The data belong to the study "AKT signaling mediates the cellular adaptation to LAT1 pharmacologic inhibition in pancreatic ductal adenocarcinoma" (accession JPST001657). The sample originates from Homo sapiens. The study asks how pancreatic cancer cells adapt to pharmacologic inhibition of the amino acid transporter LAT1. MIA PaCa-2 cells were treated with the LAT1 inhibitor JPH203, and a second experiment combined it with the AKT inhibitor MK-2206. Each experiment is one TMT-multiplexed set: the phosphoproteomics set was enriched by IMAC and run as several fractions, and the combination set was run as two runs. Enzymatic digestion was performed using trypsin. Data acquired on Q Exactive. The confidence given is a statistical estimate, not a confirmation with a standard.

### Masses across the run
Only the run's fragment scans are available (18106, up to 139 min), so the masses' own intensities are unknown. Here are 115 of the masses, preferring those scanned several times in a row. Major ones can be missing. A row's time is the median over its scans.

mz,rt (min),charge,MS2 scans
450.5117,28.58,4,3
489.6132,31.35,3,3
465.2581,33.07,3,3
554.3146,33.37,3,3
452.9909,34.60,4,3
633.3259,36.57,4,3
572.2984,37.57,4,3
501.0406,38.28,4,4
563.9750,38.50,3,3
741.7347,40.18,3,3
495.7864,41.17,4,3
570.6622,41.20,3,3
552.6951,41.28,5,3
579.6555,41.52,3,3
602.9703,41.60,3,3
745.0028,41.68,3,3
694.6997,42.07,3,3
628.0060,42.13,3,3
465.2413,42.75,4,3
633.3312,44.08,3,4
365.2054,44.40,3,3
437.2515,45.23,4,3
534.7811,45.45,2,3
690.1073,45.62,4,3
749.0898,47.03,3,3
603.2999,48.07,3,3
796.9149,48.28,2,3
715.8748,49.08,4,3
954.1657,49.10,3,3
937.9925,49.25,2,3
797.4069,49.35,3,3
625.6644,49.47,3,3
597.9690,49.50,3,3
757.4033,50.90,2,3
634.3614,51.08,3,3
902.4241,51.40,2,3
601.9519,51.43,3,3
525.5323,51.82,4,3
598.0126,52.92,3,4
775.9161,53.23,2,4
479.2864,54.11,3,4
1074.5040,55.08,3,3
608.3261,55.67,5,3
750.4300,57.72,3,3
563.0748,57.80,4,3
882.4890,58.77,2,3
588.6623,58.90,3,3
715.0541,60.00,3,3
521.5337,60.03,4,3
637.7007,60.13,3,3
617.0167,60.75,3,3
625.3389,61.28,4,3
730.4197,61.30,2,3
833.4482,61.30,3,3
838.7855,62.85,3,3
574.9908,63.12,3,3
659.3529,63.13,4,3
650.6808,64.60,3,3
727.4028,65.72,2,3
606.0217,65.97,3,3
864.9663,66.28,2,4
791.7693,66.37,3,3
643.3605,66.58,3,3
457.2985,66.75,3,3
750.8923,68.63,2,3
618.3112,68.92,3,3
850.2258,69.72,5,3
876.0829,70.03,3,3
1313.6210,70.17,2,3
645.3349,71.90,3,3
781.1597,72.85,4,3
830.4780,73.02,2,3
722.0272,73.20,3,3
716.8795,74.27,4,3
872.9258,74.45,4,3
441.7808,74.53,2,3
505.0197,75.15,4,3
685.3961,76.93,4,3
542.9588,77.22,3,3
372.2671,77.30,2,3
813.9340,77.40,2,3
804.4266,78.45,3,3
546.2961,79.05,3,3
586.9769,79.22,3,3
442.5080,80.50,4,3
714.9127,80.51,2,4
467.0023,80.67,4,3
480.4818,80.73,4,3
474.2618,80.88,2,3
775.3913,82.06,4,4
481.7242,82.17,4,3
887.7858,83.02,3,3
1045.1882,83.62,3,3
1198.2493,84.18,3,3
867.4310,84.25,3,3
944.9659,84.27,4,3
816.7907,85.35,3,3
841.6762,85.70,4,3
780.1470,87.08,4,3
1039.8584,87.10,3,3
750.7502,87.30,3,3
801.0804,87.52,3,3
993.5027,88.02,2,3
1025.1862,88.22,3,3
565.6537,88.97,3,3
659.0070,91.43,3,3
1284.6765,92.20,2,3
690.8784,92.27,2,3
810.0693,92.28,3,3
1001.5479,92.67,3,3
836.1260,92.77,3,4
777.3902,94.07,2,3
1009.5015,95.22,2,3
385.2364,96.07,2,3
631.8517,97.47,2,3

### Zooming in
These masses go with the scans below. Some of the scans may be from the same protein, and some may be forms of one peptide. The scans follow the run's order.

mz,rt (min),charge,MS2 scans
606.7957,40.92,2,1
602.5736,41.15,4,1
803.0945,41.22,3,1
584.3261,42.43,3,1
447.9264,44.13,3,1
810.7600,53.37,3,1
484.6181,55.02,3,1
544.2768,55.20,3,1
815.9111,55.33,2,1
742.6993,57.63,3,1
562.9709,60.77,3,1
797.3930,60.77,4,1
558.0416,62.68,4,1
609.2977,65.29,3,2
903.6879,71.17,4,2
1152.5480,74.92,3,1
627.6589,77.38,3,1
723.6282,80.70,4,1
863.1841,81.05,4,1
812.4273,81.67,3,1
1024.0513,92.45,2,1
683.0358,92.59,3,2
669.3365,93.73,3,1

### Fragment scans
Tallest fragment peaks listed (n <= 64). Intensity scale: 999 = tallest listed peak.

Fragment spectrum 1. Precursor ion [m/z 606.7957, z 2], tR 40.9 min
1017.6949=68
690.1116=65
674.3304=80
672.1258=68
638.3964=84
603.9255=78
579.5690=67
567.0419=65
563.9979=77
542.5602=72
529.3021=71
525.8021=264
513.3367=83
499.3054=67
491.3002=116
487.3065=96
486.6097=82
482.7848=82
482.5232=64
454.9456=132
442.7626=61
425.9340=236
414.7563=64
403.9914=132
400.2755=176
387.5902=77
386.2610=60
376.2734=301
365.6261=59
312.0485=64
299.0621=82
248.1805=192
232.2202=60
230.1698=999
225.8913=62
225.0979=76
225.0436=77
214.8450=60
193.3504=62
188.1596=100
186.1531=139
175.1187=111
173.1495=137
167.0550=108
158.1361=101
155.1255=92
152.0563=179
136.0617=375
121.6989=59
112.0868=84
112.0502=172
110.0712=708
Labelled peaks: none made
Putative peptide: no confident match

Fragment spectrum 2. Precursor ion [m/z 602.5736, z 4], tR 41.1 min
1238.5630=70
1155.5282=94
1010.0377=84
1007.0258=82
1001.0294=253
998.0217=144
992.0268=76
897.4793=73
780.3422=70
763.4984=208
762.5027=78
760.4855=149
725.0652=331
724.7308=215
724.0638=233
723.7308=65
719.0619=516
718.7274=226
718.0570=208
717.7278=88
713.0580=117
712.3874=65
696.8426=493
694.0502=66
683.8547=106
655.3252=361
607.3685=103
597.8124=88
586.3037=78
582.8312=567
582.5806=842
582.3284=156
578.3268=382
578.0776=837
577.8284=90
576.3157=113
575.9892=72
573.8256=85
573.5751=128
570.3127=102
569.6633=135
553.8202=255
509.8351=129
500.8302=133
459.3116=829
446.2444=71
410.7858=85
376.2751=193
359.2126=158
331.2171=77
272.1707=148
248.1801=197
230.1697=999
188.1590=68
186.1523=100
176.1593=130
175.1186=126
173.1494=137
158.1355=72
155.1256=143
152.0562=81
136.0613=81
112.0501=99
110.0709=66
Labelled peaks:
y1 +K(+229.16): 376.2751
y3²⁺ +SK(+229.16): 410.7858
y4²⁺ +P: 459.3116
b1 +(+229.16)-E: 359.2126
b2 +S: 446.2444
b5 +SSC(+57.02): 780.3422
b7²⁺ +GK(+229.16): 597.8124
b8²⁺ +D: 655.3252
y5-H3PO4²⁺: 500.8302
b9-H3PO4²⁺: 696.8426
a1: 331.2171
precursor-H3PO4⁴⁺: 578.0776
whole tag: 230.1697
precursor-H3PO4⁴⁺ M+1: 578.3268
Putative peptide: (+229.16)-ESSSC(+57.02)GK(+229.16)DT(+79.97)PSK(+229.16)K(+229.16)
Confidence: 98%
Alternatives: n/a

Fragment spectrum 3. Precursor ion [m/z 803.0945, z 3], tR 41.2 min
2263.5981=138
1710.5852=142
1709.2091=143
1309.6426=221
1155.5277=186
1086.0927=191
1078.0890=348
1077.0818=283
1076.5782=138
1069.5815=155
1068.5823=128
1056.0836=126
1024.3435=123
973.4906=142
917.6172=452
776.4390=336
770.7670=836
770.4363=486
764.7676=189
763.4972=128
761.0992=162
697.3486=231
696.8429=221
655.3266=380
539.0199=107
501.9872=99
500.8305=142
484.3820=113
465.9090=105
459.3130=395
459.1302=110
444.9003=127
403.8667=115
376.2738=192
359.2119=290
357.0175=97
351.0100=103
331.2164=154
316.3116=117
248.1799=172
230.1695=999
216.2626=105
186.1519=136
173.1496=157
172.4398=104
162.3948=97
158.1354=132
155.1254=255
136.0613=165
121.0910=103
The same neutral mass as scan 2, at another charge and at about the same time. Recurring here: that scan's b1, b8²⁺, y1 and y4²⁺.
Labelled peaks:
y1 +K(+229.16): 376.2738
y4 +PSK(+229.16): 917.6172
y4²⁺: 459.3130
b1 +(+229.16)-E: 359.2119
b8: 1309.6426
b8²⁺: 655.3266
y5-H3PO4²⁺: 500.8305
b9-H3PO4²⁺: 696.8429
a1: 331.2164
precursor-H3PO4³⁺: 770.4363
whole tag: 230.1695
b9-H3PO4²⁺ M+1: 697.3486
precursor-H3PO4³⁺ M+1: 770.7670
Putative peptide: (+229.16)-ESSSC(+57.02)GK(+229.16)DT(+79.97)PSK(+229.16)K(+229.16)
Confidence: 90%
Alternatives: n/a

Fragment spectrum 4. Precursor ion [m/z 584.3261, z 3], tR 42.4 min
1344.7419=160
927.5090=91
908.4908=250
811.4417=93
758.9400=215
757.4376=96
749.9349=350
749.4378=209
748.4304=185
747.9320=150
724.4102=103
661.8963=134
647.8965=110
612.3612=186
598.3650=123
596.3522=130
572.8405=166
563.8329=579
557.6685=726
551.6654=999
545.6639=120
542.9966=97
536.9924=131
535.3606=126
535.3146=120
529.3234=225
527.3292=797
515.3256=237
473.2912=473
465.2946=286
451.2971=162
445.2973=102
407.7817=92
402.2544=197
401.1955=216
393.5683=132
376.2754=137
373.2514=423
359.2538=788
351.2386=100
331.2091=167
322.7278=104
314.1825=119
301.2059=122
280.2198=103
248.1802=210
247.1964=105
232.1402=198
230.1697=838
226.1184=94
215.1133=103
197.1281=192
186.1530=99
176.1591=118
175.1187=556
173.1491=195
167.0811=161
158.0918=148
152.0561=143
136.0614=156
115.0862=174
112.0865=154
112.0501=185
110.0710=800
Labelled peaks:
y1 +R: 175.1187
y2 +G: 232.1402
y3 +V: 331.2091
y5 +PV: 527.3292
b2²⁺ +(+229.16)-K(+229.16)G: 322.7278
b3²⁺ +T: 373.2514
b5²⁺ +PS: 465.2946
b6²⁺ +Q: 529.3234
y1-NH3: 158.0918
y2-NH3: 215.1133
y3-NH3: 314.1825
y6-H3PO4: 596.3522
y7-H3PO4: 724.4102
y8-H3PO4: 811.4417
y9-H3PO4: 908.4908
b7-H3PO4²⁺: 563.8329
b8-H3PO4²⁺: 612.3612
b9-H3PO4²⁺: 661.8963
precursor-H3PO4³⁺: 551.6654
imm(R-NH3): 112.0865
whole tag: 230.1697
Putative peptide: (+229.16)-K(+229.16)GTPSQS(+79.97)PVVGR
Confidence: 99%
Alternatives: n/a

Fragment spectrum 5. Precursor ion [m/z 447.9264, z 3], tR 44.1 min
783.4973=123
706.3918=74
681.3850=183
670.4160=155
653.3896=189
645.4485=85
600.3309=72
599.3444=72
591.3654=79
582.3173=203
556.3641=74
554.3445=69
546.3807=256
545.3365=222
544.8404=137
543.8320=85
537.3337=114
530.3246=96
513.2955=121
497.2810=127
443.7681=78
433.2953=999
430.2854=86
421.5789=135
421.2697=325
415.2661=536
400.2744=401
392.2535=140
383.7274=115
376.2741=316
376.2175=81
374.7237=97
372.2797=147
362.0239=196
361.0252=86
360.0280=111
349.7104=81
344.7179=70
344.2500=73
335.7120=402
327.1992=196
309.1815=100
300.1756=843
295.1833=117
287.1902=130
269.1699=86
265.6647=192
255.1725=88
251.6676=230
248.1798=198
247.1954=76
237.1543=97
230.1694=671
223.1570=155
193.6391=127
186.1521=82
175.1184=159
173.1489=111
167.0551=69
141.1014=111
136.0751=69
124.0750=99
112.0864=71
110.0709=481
Labelled peaks:
y1 +K(+229.16): 376.2741
y2 +G: 433.2953
y3 +I: 546.3807
y4 +V: 645.4485
b1²⁺ +(+229.16)-R: 193.6391
b2²⁺ +S: 237.1543
b3 +G: 530.3246
b3²⁺: 265.6647
b3-NH3: 513.2955
b4-H3PO4: 599.3444
b4-H3PO4²⁺: 300.1756
b5-H3PO4²⁺: 349.7104
precursor-H3PO4³⁺: 415.2661
imm(R-NH3): 112.0864
whole tag: 230.1694
Putative peptide: (+229.16)-RSGS(+79.97)VIGK(+229.16)
Confidence: 99%
Alternatives: n/a

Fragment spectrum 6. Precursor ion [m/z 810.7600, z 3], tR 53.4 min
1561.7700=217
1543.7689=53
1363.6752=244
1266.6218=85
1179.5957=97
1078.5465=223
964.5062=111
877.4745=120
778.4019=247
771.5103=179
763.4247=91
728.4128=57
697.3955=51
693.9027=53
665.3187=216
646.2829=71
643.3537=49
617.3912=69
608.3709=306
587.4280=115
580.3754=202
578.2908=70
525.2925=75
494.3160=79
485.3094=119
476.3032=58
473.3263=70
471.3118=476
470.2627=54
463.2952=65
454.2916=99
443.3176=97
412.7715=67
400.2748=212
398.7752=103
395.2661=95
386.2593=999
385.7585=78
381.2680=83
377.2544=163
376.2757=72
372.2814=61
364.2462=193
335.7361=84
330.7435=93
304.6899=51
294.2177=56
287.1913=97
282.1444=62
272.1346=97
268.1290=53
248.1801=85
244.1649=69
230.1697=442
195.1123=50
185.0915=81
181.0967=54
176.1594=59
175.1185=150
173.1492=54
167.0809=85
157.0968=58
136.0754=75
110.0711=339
Labelled peaks:
y1 +R: 175.1185
y5: 578.2908
y6 +S: 665.3187
y7 +L: 778.4019
y8 +V: 877.4745
y9 +S: 964.5062
y10 +N: 1078.5465
y11 +T: 1179.5957
y12 +S: 1266.6218
y13 +P: 1363.6752
y15 +PT: 1561.7700
b1 +(+229.16)-K(+229.16): 587.4280
b1²⁺: 294.2177
y2-NH3: 272.1346
y15-H2O: 1543.7689
b2-H2O²⁺: 335.7361
b3-H3PO4: 771.5103
b3-H3PO4²⁺: 386.2593
b5-H3PO4²⁺: 485.3094
b5-H2O²⁺: 525.2925
b10-H3PO4²⁺: 728.4128
int. PS-CO: 157.0968
int. PS-H2O: 167.0809
int. PS: 185.0915
whole tag: 230.1697
Putative peptide: (+229.16)-K(+229.16)TT(+79.97)PTPSTNSVLSTSTNR
Confidence: 70%
Alternatives: (+229.16)-K(+229.16)T(+79.97)TPTPSTNSVLSTSTNR (prob. 20%)
The site of the modification is ambiguous.

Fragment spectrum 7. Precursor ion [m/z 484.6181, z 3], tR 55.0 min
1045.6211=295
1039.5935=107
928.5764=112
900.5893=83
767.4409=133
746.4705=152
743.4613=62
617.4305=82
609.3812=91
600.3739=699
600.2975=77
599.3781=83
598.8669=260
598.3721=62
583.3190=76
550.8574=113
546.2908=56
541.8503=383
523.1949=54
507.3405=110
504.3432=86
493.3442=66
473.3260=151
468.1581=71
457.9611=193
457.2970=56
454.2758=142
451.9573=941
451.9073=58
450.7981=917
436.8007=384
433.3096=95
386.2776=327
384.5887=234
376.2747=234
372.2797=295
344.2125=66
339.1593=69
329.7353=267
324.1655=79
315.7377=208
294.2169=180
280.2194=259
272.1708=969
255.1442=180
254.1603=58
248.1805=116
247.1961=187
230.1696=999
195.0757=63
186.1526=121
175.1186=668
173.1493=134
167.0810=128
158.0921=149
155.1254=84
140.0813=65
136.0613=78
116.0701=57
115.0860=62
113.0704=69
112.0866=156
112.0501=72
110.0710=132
Labelled peaks:
y1 +R: 175.1186
y2 +P: 272.1708
b1²⁺ +(+229.16)-K(+229.16): 294.2169
b2²⁺ +A: 329.7353
b3²⁺ +L: 386.2776
b4 +E: 900.5893
b4²⁺: 450.7981
b5²⁺ +I: 507.3405
y1-NH3: 158.0921
y2-H2O: 254.1603
y2-NH3: 255.1442
y4-H3PO4: 454.2758
y5-H3PO4: 583.3190
y7-H3PO4: 767.4409
b6-H3PO4²⁺: 541.8503
precursor-H3PO4³⁺: 451.9573
imm(R-NH3): 112.0866
whole tag: 230.1696
Putative peptide: (+229.16)-K(+229.16)ALEIS(+79.97)PR
Confidence: 99%
Alternatives: n/a

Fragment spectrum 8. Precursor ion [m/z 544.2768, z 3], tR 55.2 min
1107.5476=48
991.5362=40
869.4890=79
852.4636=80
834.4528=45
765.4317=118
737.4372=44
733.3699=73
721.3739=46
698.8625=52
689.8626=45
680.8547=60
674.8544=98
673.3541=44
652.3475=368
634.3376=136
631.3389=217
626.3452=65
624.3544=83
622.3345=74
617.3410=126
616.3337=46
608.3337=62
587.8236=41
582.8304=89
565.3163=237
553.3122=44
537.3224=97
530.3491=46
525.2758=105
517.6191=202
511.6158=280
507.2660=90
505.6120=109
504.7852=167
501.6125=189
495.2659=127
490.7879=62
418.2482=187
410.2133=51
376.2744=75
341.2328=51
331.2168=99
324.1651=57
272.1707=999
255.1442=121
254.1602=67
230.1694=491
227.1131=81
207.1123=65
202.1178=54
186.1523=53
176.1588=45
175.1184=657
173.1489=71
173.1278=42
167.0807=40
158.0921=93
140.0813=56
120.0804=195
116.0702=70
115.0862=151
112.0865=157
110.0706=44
Labelled peaks:
y1 +R: 175.1184
y2 +P: 272.1707
b1 +(+229.16)-T: 331.2168
b2 +S: 418.2482
b3 +F: 565.3163
b4 +S: 652.3475
b5 +L: 765.4317
b6 +S: 852.4636
b7²⁺ +R: 504.7852
b8²⁺ +P: 553.3122
y1-NH3: 158.0921
y2-H2O: 254.1602
y2-NH3: 255.1442
y5-H3PO4: 525.2758
b4-H2O: 634.3376
b6-H2O: 834.4528
b7-NH3: 991.5362
b9-H2O²⁺: 587.8236
b10-H3PO4²⁺: 631.3389
a3: 537.3224
a4: 624.3544
a5: 737.4372
precursor-H3PO4³⁺: 511.6158
imm(R-NH3): 112.0865
imm(F): 120.0804
whole tag: 230.1694
Putative peptide: (+229.16)-TSFSLSRPSS(+79.97)PR
Confidence: 90%
Alternatives: (+229.16)-TSFSLSRPS(+79.97)SPR (prob. 10%)
The site of the modification is ambiguous.

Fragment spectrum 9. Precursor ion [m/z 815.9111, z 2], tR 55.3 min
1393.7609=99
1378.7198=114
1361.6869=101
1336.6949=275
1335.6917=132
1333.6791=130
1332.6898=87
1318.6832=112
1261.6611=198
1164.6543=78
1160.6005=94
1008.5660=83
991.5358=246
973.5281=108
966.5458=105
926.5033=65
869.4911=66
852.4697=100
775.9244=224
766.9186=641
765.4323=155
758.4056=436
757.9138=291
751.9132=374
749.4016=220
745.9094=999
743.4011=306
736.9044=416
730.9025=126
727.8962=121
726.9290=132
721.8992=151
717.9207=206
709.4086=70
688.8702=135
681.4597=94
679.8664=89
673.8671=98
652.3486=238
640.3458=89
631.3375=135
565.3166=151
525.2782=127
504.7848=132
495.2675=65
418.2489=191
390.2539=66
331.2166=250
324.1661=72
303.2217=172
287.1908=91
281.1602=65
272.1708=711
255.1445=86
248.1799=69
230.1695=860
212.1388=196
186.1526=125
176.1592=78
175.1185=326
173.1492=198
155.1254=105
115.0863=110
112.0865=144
The same neutral mass as scan 8, at another charge and at about the same time. Recurring here: that scan's b2, b3, b4, b5, b6, b7²⁺, y1 and y2.
Labelled peaks:
y1 +R: 175.1185
y2 +P: 272.1708
b1 +(+229.16)-T: 331.2166
b2 +S: 418.2489
b3 +F: 565.3166
b4 +S: 652.3486
b5 +L: 765.4323
b6 +S: 852.4697
b7 +R: 1008.5660
b7²⁺: 504.7848
y2-NH3: 255.1445
y5-H3PO4: 525.2782
b7-NH3: 991.5358
b10-H3PO4: 1261.6611
b10-H3PO4²⁺: 631.3375
b11-H3PO4²⁺: 679.8664
a1: 303.2217
a2: 390.2539
precursor-H3PO4²⁺: 766.9186
imm(R-NH3): 112.0865
whole tag: 230.1695
Putative peptide: (+229.16)-TSFSLSRPSS(+79.97)PR
Confidence: 98%
Alternatives: n/a

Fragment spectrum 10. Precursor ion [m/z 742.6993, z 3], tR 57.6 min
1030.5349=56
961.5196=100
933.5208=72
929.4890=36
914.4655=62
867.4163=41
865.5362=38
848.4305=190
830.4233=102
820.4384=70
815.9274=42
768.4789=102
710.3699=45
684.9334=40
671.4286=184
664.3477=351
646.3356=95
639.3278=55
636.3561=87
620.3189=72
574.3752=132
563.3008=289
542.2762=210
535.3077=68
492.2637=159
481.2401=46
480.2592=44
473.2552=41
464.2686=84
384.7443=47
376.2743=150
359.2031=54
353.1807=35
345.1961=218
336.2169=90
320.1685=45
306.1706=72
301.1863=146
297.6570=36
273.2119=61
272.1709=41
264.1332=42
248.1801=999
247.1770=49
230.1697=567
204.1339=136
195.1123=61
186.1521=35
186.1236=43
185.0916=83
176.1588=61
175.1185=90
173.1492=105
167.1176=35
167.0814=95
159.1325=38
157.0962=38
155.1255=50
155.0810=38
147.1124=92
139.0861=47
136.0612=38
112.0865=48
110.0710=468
Labelled peaks:
y1 +K(+229.16): 376.2743
b1 +(+229.16)-D: 345.1961
b2 +F: 492.2637
b3 +A: 563.3008
b4 +T: 664.3477
b6 +PS: 848.4305
b7 +L: 961.5196
y7-H3PO4: 929.4890
y8-H3PO4: 1030.5349
b4-H2O: 646.3356
b6-H2O: 830.4233
a2: 464.2686
a3: 535.3077
a4: 636.3561
a6: 820.4384
a7: 933.5208
imm(H): 110.0710
whole tag: 230.1697
Putative peptide: (+229.16)-DFATPSLHTSDQS(+79.97)PGK(+229.16)
Confidence: 85%
Alternatives: (+229.16)-DFATPSLHTS(+79.97)DQSPGK(+229.16) (prob. 10%)
The site of the modification is ambiguous.

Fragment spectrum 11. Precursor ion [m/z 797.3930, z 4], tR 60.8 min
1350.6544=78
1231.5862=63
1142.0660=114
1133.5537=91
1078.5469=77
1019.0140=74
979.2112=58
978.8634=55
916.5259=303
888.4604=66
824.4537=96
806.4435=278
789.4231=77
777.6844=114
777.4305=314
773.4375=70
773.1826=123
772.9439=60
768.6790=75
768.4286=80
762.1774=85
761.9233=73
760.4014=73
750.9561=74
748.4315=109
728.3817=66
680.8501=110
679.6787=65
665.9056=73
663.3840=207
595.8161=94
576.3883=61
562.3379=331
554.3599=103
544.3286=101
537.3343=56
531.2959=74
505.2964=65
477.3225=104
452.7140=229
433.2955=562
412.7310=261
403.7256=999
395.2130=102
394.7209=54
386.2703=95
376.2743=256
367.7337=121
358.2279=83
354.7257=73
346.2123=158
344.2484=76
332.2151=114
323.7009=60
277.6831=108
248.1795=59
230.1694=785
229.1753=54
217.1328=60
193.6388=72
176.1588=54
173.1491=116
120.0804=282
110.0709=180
Labelled peaks:
y1 +K(+229.16): 376.2743
y2 +G: 433.2955
y3 +E: 562.3379
y4 +T: 663.3840
y5 +N: 777.4305
y17²⁺: 1142.0660
b1 +(+229.16)-R: 386.2703
b1²⁺: 193.6388
b5²⁺: 452.7140
y3-H2O: 544.3286
y5-NH3: 760.4014
y6-NH3: 888.4604
y17-NH3²⁺: 1133.5537
b3-H3PO4: 554.3599
b3-H3PO4²⁺: 277.6831
b4-H3PO4²⁺: 346.2123
b5-H3PO4: 806.4435
b5-H3PO4²⁺: 403.7256
b15-H3PO4²⁺: 1019.0140
int. PFAQQR: 728.3817
imm(H): 110.0709
imm(F): 120.0804
whole tag: 230.1694
Putative peptide: (+229.16)-RVS(+79.97)HDPFAQQRPYENFQNTEGK(+229.16)
Confidence: 90%
Alternatives: n/a

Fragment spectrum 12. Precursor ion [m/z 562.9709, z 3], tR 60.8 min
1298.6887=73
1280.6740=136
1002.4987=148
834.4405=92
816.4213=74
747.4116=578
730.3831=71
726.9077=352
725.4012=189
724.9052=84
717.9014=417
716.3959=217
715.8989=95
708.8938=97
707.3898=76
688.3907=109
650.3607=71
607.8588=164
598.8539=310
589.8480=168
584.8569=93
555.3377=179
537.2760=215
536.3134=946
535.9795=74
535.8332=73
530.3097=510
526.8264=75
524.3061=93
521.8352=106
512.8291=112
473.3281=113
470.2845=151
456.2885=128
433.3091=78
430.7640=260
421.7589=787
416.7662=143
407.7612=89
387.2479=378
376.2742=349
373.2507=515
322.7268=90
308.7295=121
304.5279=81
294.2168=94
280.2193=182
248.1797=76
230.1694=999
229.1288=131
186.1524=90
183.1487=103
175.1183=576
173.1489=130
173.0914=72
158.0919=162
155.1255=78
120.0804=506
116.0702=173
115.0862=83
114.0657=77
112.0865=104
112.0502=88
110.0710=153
Labelled peaks:
y1 +R: 175.1183
y5: 537.2760
y6 +L: 650.3607
y7 +P: 747.4116
b1²⁺ +(+229.16)-K(+229.16): 294.2168
b2²⁺ +G: 322.7268
b3²⁺ +E: 387.2479
y1-NH3: 158.0919
y2-NH3: 229.1288
y7-NH3: 730.3831
y10-H3PO4: 1002.4987
b4-H3PO4²⁺: 421.7589
b5-H3PO4²⁺: 470.2845
b6-H3PO4²⁺: 526.8264
b7-H3PO4²⁺: 555.3377
b8-H3PO4²⁺: 598.8539
precursor-H3PO4³⁺: 530.3097
imm(R-NH3): 112.0865
imm(F): 120.0804
whole tag: 230.1694
Putative peptide: (+229.16)-K(+229.16)GES(+79.97)PLGSFAR
Confidence: 99%
Alternatives: n/a

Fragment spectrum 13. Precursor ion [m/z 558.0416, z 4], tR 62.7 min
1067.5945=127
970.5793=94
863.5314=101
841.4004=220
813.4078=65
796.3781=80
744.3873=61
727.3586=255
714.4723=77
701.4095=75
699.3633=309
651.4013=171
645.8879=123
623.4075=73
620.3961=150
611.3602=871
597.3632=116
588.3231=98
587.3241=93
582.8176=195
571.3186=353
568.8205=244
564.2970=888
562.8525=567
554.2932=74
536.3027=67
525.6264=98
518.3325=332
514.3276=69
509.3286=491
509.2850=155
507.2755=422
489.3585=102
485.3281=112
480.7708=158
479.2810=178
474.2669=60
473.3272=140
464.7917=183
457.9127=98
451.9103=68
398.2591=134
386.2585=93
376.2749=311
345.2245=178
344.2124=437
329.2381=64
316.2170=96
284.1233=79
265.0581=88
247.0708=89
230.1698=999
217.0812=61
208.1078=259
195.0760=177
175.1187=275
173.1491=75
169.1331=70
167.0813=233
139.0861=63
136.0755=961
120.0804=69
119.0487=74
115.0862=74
Labelled peaks:
y1 +R: 175.1187
y3 +GL: 345.2245
y4 +E: 474.2669
y5 +P: 571.3186
y6²⁺ +K(+229.16): 464.7917
y7²⁺ +V: 514.3276
y8²⁺ +P: 562.8525
b1 +(+229.16)-N: 344.2124
b2 +Y: 507.2755
b3 +G: 564.2970
b4 +Y: 727.3586
b5 +N: 841.4004
y5-NH3: 554.2932
y9-H3PO4²⁺: 597.3632
y10-H3PO4²⁺: 645.8879
a1: 316.2170
a2: 479.2810
a3: 536.3027
a4: 699.3633
a5: 813.4078
int. PS(+79.97): 265.0581
int. PEG: 284.1233
imm(Y): 136.0755
whole tag: 230.1698
Putative peptide: (+229.16)-NYGYNPS(+79.97)PVK(+229.16)PEGLR
Confidence: 99%
Alternatives: n/a

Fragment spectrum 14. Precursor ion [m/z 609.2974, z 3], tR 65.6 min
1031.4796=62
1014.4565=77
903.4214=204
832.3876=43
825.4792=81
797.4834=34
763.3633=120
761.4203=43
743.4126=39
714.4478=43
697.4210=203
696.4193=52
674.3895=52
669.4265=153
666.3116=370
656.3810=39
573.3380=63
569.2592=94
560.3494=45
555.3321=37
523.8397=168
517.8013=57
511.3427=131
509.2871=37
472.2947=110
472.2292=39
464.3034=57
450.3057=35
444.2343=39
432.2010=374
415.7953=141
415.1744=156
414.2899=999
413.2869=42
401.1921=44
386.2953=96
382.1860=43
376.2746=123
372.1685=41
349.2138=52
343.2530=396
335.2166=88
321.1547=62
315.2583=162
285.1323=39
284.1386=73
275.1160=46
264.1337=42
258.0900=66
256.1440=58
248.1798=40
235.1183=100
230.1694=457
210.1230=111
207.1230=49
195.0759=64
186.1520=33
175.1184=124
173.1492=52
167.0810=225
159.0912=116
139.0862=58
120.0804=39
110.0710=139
Labelled peaks:
y1 +R: 175.1184
y3 +PC(+57.02): 432.2010
y4 +H: 569.2592
y4²⁺: 285.1323
y5 +P: 666.3116
y6 +P: 763.3633
y6²⁺: 382.1860
b1 +(+229.16)-L: 343.2530
b2 +A: 414.2899
b3 +P: 511.3427
b4 +W: 697.4210
b5 +Q: 825.4792
y3-NH3: 415.1744
y7-H3PO4: 832.3876
y8-H3PO4: 903.4214
y9-H3PO4: 1031.4796
a1: 315.2583
a2: 386.2953
a4: 669.4265
a5: 797.4834
int. PH-CO: 207.1230
int. PH: 235.1183
int. PW-CO: 256.1440
int. PC(+57.02): 258.0900
int. PW: 284.1386
imm(H): 110.0710
imm(W): 159.0912
whole tag: 230.1694
Putative peptide: (+229.16)-LAPWQAS(+79.97)PPHPC(+57.02)R
Confidence: 99%
Alternatives: n/a

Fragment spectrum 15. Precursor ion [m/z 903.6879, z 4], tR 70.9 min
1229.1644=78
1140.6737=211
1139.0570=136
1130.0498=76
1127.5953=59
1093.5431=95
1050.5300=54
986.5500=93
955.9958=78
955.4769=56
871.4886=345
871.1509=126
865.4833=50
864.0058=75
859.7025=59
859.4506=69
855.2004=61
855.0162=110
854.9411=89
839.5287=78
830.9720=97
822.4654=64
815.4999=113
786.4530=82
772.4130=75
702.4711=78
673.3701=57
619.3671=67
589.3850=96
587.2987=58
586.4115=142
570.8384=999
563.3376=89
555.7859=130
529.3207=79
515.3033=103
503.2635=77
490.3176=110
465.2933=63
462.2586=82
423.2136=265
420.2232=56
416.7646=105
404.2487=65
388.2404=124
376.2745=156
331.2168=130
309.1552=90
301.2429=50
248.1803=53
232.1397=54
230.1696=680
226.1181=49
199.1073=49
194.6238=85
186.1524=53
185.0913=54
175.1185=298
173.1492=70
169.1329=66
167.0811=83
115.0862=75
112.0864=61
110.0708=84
Labelled peaks:
y1 +R: 175.1185
y2 +R: 331.2168
y3 +G: 388.2404
y3²⁺: 194.6238
y4 +D: 503.2635
y8²⁺: 423.2136
b3 +(+229.16)-FSV: 563.3376
b5²⁺ +IR: 416.7646
b6²⁺ +P: 465.2933
b7²⁺ +Q: 529.3207
y11-H3PO4²⁺: 555.7859
b5-NH3: 815.4999
b8-H3PO4: 1140.6737
b8-H3PO4²⁺: 570.8384
b9-H3PO4²⁺: 619.3671
b13-H3PO4²⁺: 830.9720
int. PPPQ: 420.2232
imm(R-NH3): 112.0864
whole tag: 230.1696
Putative peptide: (+229.16)-FSVIRPQT(+79.97)PPPQTPSSC(+57.02)LTPVS(+79.97)PGTSDGRR
Confidence: 75%
Alternatives: anything else (prob. 25%)

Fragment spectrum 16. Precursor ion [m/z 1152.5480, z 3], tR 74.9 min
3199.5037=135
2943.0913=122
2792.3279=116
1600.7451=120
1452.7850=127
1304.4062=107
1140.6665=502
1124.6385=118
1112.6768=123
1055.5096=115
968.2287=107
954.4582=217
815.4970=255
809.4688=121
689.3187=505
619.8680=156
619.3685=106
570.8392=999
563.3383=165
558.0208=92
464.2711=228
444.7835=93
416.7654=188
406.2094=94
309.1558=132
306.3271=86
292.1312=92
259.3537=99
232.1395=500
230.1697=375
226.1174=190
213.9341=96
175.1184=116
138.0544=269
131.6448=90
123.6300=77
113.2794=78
Labelled peaks:
y1 +R: 175.1184
y2 +G: 232.1395
y7: 689.3187
b2 +(+229.16)-FS: 464.2711
b3 +V: 563.3383
b5²⁺ +IR: 416.7654
y10-H3PO4: 954.4582
y11-H3PO4: 1055.5096
b5-NH3: 815.4970
b8-H3PO4: 1140.6665
b8-H3PO4²⁺: 570.8392
b9-H3PO4²⁺: 619.3685
int. PQ: 226.1174
whole tag: 230.1697
b9-H3PO4²⁺ M+1: 619.8680
Putative peptide: (+229.16)-FSVIRPQT(+79.97)PPPQTPSSC(+57.02)LTPVS(+79.97)PGTSDGR
Confidence: 90%
Alternatives: n/a

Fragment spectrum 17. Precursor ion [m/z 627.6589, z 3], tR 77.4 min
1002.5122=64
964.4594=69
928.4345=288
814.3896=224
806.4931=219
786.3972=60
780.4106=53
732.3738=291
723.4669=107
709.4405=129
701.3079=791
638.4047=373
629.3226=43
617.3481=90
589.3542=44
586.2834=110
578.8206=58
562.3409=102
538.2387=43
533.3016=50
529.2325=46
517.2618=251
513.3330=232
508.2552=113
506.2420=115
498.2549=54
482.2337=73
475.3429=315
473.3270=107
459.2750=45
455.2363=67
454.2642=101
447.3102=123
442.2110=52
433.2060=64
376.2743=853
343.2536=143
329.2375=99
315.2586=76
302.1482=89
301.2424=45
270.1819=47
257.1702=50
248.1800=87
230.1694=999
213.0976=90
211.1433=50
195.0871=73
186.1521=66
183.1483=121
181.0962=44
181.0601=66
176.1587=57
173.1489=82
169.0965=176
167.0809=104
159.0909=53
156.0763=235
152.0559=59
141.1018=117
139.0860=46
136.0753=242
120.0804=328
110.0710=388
Labelled peaks:
y1 +K(+229.16): 376.2743
y2 +V: 475.3429
y3 +Y: 638.4047
y4 +A: 709.4405
y5 +P: 806.4931
b1 +(+229.16)-L: 343.2536
b2 +Y(+79.97): 586.2834
b3 +D: 701.3079
b4 +L: 814.3896
b5 +N: 928.4345
a1: 315.2586
a4: 786.3972
imm(Y): 136.0753
whole tag: 230.1694
Putative peptide: (+229.16)-LY(+79.97)DLNM(+15.99)PAYVK(+229.16)
Confidence: 99%
Alternatives: n/a

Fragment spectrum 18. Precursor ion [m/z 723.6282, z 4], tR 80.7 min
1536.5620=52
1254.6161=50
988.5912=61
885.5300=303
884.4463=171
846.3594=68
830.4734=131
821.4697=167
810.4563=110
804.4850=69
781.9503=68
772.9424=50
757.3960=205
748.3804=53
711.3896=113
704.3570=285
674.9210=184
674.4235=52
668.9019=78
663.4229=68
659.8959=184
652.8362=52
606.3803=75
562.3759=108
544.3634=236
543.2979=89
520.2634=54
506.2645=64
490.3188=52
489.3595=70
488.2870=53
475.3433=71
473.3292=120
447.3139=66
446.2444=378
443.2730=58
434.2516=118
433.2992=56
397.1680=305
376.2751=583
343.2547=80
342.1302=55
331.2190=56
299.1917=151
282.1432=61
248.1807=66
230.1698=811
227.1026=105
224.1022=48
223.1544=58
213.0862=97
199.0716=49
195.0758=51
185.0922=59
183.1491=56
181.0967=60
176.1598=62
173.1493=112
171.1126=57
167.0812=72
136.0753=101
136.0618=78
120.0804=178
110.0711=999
Labelled peaks: none made
Putative peptide: no reliable match

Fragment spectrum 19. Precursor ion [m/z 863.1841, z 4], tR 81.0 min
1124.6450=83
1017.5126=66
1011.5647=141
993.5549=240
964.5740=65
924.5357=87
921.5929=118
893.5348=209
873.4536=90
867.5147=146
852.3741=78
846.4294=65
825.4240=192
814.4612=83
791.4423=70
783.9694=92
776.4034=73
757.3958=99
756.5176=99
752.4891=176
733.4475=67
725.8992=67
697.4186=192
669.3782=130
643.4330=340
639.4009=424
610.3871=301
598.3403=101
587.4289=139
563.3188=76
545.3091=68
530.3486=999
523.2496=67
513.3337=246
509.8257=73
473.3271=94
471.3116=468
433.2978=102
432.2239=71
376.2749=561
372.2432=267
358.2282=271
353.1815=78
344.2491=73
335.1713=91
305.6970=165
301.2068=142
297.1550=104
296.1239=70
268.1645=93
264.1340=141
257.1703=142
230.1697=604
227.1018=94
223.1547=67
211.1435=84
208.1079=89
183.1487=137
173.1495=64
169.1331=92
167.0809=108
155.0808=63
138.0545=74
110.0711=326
Labelled peaks:
y1 +K(+229.16): 376.2749
y2 +H: 513.3337
y2²⁺: 257.1703
y3 +P: 610.3871
y3²⁺: 305.6970
y4 +S: 697.4186
y6 +PV: 893.5348
y7 +A: 964.5740
b1 +(+229.16)-Q: 358.2282
b2 +L: 471.3116
b4 +PA: 639.4009
b5 +L: 752.4891
b6 +D: 867.5147
b7 +G: 924.5357
b8 +S: 1011.5647
b9 +L: 1124.6450
b8-H2O: 993.5549
int. GP: 155.0808
int. LP-CO: 183.1487
int. LP: 211.1435
int. PE: 227.1018
int. APV: 268.1645
int. PAQ: 297.1550
int. PPAQE: 523.2496
imm(H): 110.0711
whole tag: 230.1697
Putative peptide: (+229.16)-QLPALDGSLMGPES(+79.97)PPAQEEEAPVSPHK(+229.16)
Confidence: 99%
Alternatives: n/a

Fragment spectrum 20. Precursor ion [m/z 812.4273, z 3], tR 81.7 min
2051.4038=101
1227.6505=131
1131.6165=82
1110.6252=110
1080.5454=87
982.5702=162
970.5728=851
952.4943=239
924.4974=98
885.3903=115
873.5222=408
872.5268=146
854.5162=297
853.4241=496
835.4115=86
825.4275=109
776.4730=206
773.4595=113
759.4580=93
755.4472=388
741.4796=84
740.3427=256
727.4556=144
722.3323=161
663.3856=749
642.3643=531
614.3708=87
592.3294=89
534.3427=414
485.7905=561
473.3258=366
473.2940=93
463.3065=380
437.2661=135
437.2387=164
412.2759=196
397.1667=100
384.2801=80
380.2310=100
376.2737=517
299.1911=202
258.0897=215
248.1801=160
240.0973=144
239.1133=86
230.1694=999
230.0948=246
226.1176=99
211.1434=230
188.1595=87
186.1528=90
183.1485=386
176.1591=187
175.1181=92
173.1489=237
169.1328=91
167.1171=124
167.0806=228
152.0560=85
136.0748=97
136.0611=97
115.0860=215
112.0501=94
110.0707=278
Labelled peaks:
y1 +K(+229.16): 376.2737
y2 +S: 463.3065
y3 +A: 534.3427
y4 +E: 663.3856
y5 +I: 776.4730
y6 +P: 873.5222
y6²⁺: 437.2661
y7 +P: 970.5728
y7²⁺: 485.7905
y9 +PC(+57.02): 1227.6505
b1 +(+229.16)-S(+79.97): 397.1667
b4 +LTE: 740.3427
b5 +L: 853.4241
b6 +V: 952.4943
b7 +Q: 1080.5454
b2-H3PO4: 412.2759
b4-H3PO4: 642.3643
b4-H2O: 722.3323
b5-H3PO4: 755.4472
b5-H2O: 835.4115
b6-H3PO4: 854.5162
b7-H3PO4: 982.5702
b8-H3PO4: 1110.6252
a5: 825.4275
a6: 924.4974
int. PI-CO: 183.1485
int. PI: 211.1434
int. QP: 226.1176
int. PC(+57.02)-CO: 230.0948
int. PC(+57.02): 258.0897
int. PPIE: 437.2387
whole tag: 230.1694
Putative peptide: (+229.16)-S(+79.97)LTELVQQPC(+57.02)PPIEASK(+229.16)
Confidence: 98%
Alternatives: n/a

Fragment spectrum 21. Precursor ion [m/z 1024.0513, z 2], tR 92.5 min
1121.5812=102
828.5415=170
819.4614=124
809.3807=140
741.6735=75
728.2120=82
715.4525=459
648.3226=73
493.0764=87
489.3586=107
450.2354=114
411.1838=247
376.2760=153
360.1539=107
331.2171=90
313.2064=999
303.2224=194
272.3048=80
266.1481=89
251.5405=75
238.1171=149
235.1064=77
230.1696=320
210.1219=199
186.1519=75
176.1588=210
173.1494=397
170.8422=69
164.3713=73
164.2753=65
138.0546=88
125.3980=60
Labelled peaks:
y1 +K(+229.16): 376.2760
y2 +L: 489.3586
y4 +PE: 715.4525
y5 +L: 828.5415
b1 +(+229.16)-T(+79.97): 411.1838
b9-H3PO4: 1121.5812
int. PPA: 266.1481
int. PFD: 360.1539
int. PPAPS: 450.2354
whole tag: 230.1696
Putative peptide: (+229.16)-T(+79.97)PPAPSPFDLPELK(+229.16)
Confidence: 85%
Alternatives: (+229.16)-TPPAPS(+79.97)PFDLPELK(+229.16) (prob. 5%)
The site of the modification is ambiguous.

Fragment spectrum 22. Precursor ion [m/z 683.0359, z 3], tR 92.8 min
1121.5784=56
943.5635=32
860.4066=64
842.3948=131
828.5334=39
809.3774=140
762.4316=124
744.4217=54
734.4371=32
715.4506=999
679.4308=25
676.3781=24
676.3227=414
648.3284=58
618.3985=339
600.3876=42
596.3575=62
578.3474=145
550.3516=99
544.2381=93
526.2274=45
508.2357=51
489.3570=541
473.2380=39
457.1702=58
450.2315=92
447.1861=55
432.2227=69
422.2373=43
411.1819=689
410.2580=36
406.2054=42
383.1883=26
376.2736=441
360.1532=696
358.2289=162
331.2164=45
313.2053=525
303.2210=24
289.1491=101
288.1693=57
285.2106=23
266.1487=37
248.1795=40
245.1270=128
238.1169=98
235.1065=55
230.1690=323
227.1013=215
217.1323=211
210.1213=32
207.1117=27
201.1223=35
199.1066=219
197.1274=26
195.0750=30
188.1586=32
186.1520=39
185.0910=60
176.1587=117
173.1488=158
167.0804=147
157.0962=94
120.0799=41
The same neutral mass as scan 21, at another charge and at about the same time. Shared peaks include that scan's b1, y1, y2, y4 and y5.
Labelled peaks:
y1 +K(+229.16): 376.2736
y2 +L: 489.3570
y3 +E: 618.3985
y4 +P: 715.4506
y4²⁺: 358.2289
y5 +L: 828.5334
y6 +D: 943.5635
b1 +(+229.16)-T(+79.97): 411.1819
b2 +P: 508.2357
b4 +PA: 676.3227
b6 +PS: 860.4066
y3-H2O: 600.3876
b2-H3PO4: 410.2580
b4-H3PO4: 578.3474
b6-H3PO4: 762.4316
b6-H2O: 842.3948
b9-H3PO4: 1121.5784
a1: 383.1883
a4: 648.3284
int. PS-CO: 157.0962
int. PS-H2O: 167.0804
int. PS: 185.0910
int. PE-CO: 199.1066
int. PF-CO: 217.1323
int. PE: 227.1013
int. PF: 245.1270
int. PPA: 266.1487
int. PFD: 360.1532
int. SPFD: 447.1861
int. PPAPS: 450.2315
int. PFDL: 473.2380
int. PSPFD: 544.2381
imm(F): 120.0799
whole tag: 230.1690
Putative peptide: (+229.16)-T(+79.97)PPAPSPFDLPELK(+229.16)
Confidence: 99%
Alternatives: n/a

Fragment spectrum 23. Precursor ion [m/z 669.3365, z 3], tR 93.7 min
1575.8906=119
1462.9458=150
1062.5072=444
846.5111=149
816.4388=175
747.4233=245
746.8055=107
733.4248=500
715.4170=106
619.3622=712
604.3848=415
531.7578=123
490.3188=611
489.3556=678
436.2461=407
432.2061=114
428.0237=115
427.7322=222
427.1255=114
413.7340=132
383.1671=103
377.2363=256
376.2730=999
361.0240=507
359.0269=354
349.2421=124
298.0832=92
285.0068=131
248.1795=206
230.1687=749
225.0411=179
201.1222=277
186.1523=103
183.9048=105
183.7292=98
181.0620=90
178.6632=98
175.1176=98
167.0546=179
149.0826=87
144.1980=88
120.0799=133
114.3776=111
Labelled peaks:
y1 +K(+229.16): 376.2730
y2 +L: 489.3556
y3 +D: 604.3848
y4 +E: 733.4248
y5 +I: 846.5111
b1 +(+229.16)-F: 377.2363
b2 +L: 490.3188
b3 +E: 619.3622
b4 +Q: 747.4233
y4-H2O: 715.4170
b5-H3PO4: 816.4388
b7-H3PO4: 1062.5072
a1: 349.2421
imm(F): 120.0799
whole tag: 230.1687
Putative peptide: (+229.16)-FLEQS(+79.97)MDIEDLK(+229.16)
Confidence: 99%
Alternatives: n/a

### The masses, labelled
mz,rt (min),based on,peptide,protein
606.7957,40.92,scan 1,unassigned,-
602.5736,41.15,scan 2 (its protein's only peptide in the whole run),(+229.16)-ESSSC(+57.02)GK(+229.16)DT(+79.97)PSK(+229.16)K(+229.16),RNMT (rests on one peptide)
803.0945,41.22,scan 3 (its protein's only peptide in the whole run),(+229.16)-ESSSC(+57.02)GK(+229.16)DT(+79.97)PSK(+229.16)K(+229.16),RNMT (rests on one peptide)
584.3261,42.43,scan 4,(+229.16)-K(+229.16)GTPSQS(+79.97)PVVGR,AGFG1
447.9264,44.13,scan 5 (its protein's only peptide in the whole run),(+229.16)-RSGS(+79.97)VIGK(+229.16),CRACR2A (rests on one peptide)
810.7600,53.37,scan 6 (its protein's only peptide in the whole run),(+229.16)-K(+229.16)TT(+79.97)PTPSTNSVLSTSTNR (site uncertain),MARK2 (rests on one peptide)
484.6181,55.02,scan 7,(+229.16)-K(+229.16)ALEIS(+79.97)PR,SLX4
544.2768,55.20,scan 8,(+229.16)-TSFSLSRPSS(+79.97)PR (site uncertain),REXO1
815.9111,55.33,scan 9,(+229.16)-TSFSLSRPSS(+79.97)PR,REXO1
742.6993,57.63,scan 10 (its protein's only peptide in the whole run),(+229.16)-DFATPSLHTSDQS(+79.97)PGK(+229.16) (site uncertain),RNF213 (rests on one peptide)
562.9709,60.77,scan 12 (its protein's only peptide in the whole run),(+229.16)-K(+229.16)GES(+79.97)PLGSFAR,ANKRD26 (rests on one peptide)
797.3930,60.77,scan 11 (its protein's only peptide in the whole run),(+229.16)-RVS(+79.97)HDPFAQQRPYENFQNTEGK(+229.16),RIPK1 (rests on one peptide)
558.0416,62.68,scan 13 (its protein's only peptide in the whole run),(+229.16)-NYGYNPS(+79.97)PVK(+229.16)PEGLR,SETDB1 (rests on one peptide)
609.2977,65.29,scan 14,(+229.16)-LAPWQAS(+79.97)PPHPC(+57.02)R,SLX4
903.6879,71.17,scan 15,(+229.16)-FSVIRPQT(+79.97)PPPQTPSSC(+57.02)LTPVS(+79.97)PGTSDGRR (uncertain),"SLX4, if the peptide is right"
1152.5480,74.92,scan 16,(+229.16)-FSVIRPQT(+79.97)PPPQTPSSC(+57.02)LTPVS(+79.97)PGTSDGR,SLX4
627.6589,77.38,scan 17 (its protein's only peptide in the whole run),(+229.16)-LY(+79.97)DLNM(+15.99)PAYVK(+229.16),NCK1 (rests on one peptide)
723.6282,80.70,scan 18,unassigned,-
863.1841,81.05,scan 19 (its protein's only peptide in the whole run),(+229.16)-QLPALDGSLMGPES(+79.97)PPAQEEEAPVSPHK(+229.16),KRI1 (rests on one peptide)
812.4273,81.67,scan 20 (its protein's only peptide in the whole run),(+229.16)-S(+79.97)LTELVQQPC(+57.02)PPIEASK(+229.16),CUX1 (rests on one peptide)
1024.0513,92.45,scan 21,(+229.16)-T(+79.97)PPAPSPFDLPELK(+229.16) (site uncertain),KIF4A
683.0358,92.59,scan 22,(+229.16)-T(+79.97)PPAPSPFDLPELK(+229.16),KIF4A
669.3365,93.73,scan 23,(+229.16)-FLEQS(+79.97)MDIEDLK(+229.16),KIF4A (or a close relative)

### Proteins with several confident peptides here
- Scans 7, 14 and 16: 3 peptides of Structure-specific endonuclease subunit SLX4 (SLX4, Q8IY92). These scans cover residues 1022-1034, 1180-1187 and 1308-1336 of its 1834 residues. Scan 15 may belong here too.
- Scans 21, 22 and 23: 2 peptides of Chromosome-associated kinesin KIF4A (KIF4A, O95239). These scans cover residues 1034-1045 and 1181-1194 of its 1232 residues. 1 of the peptides could also come from a close relative.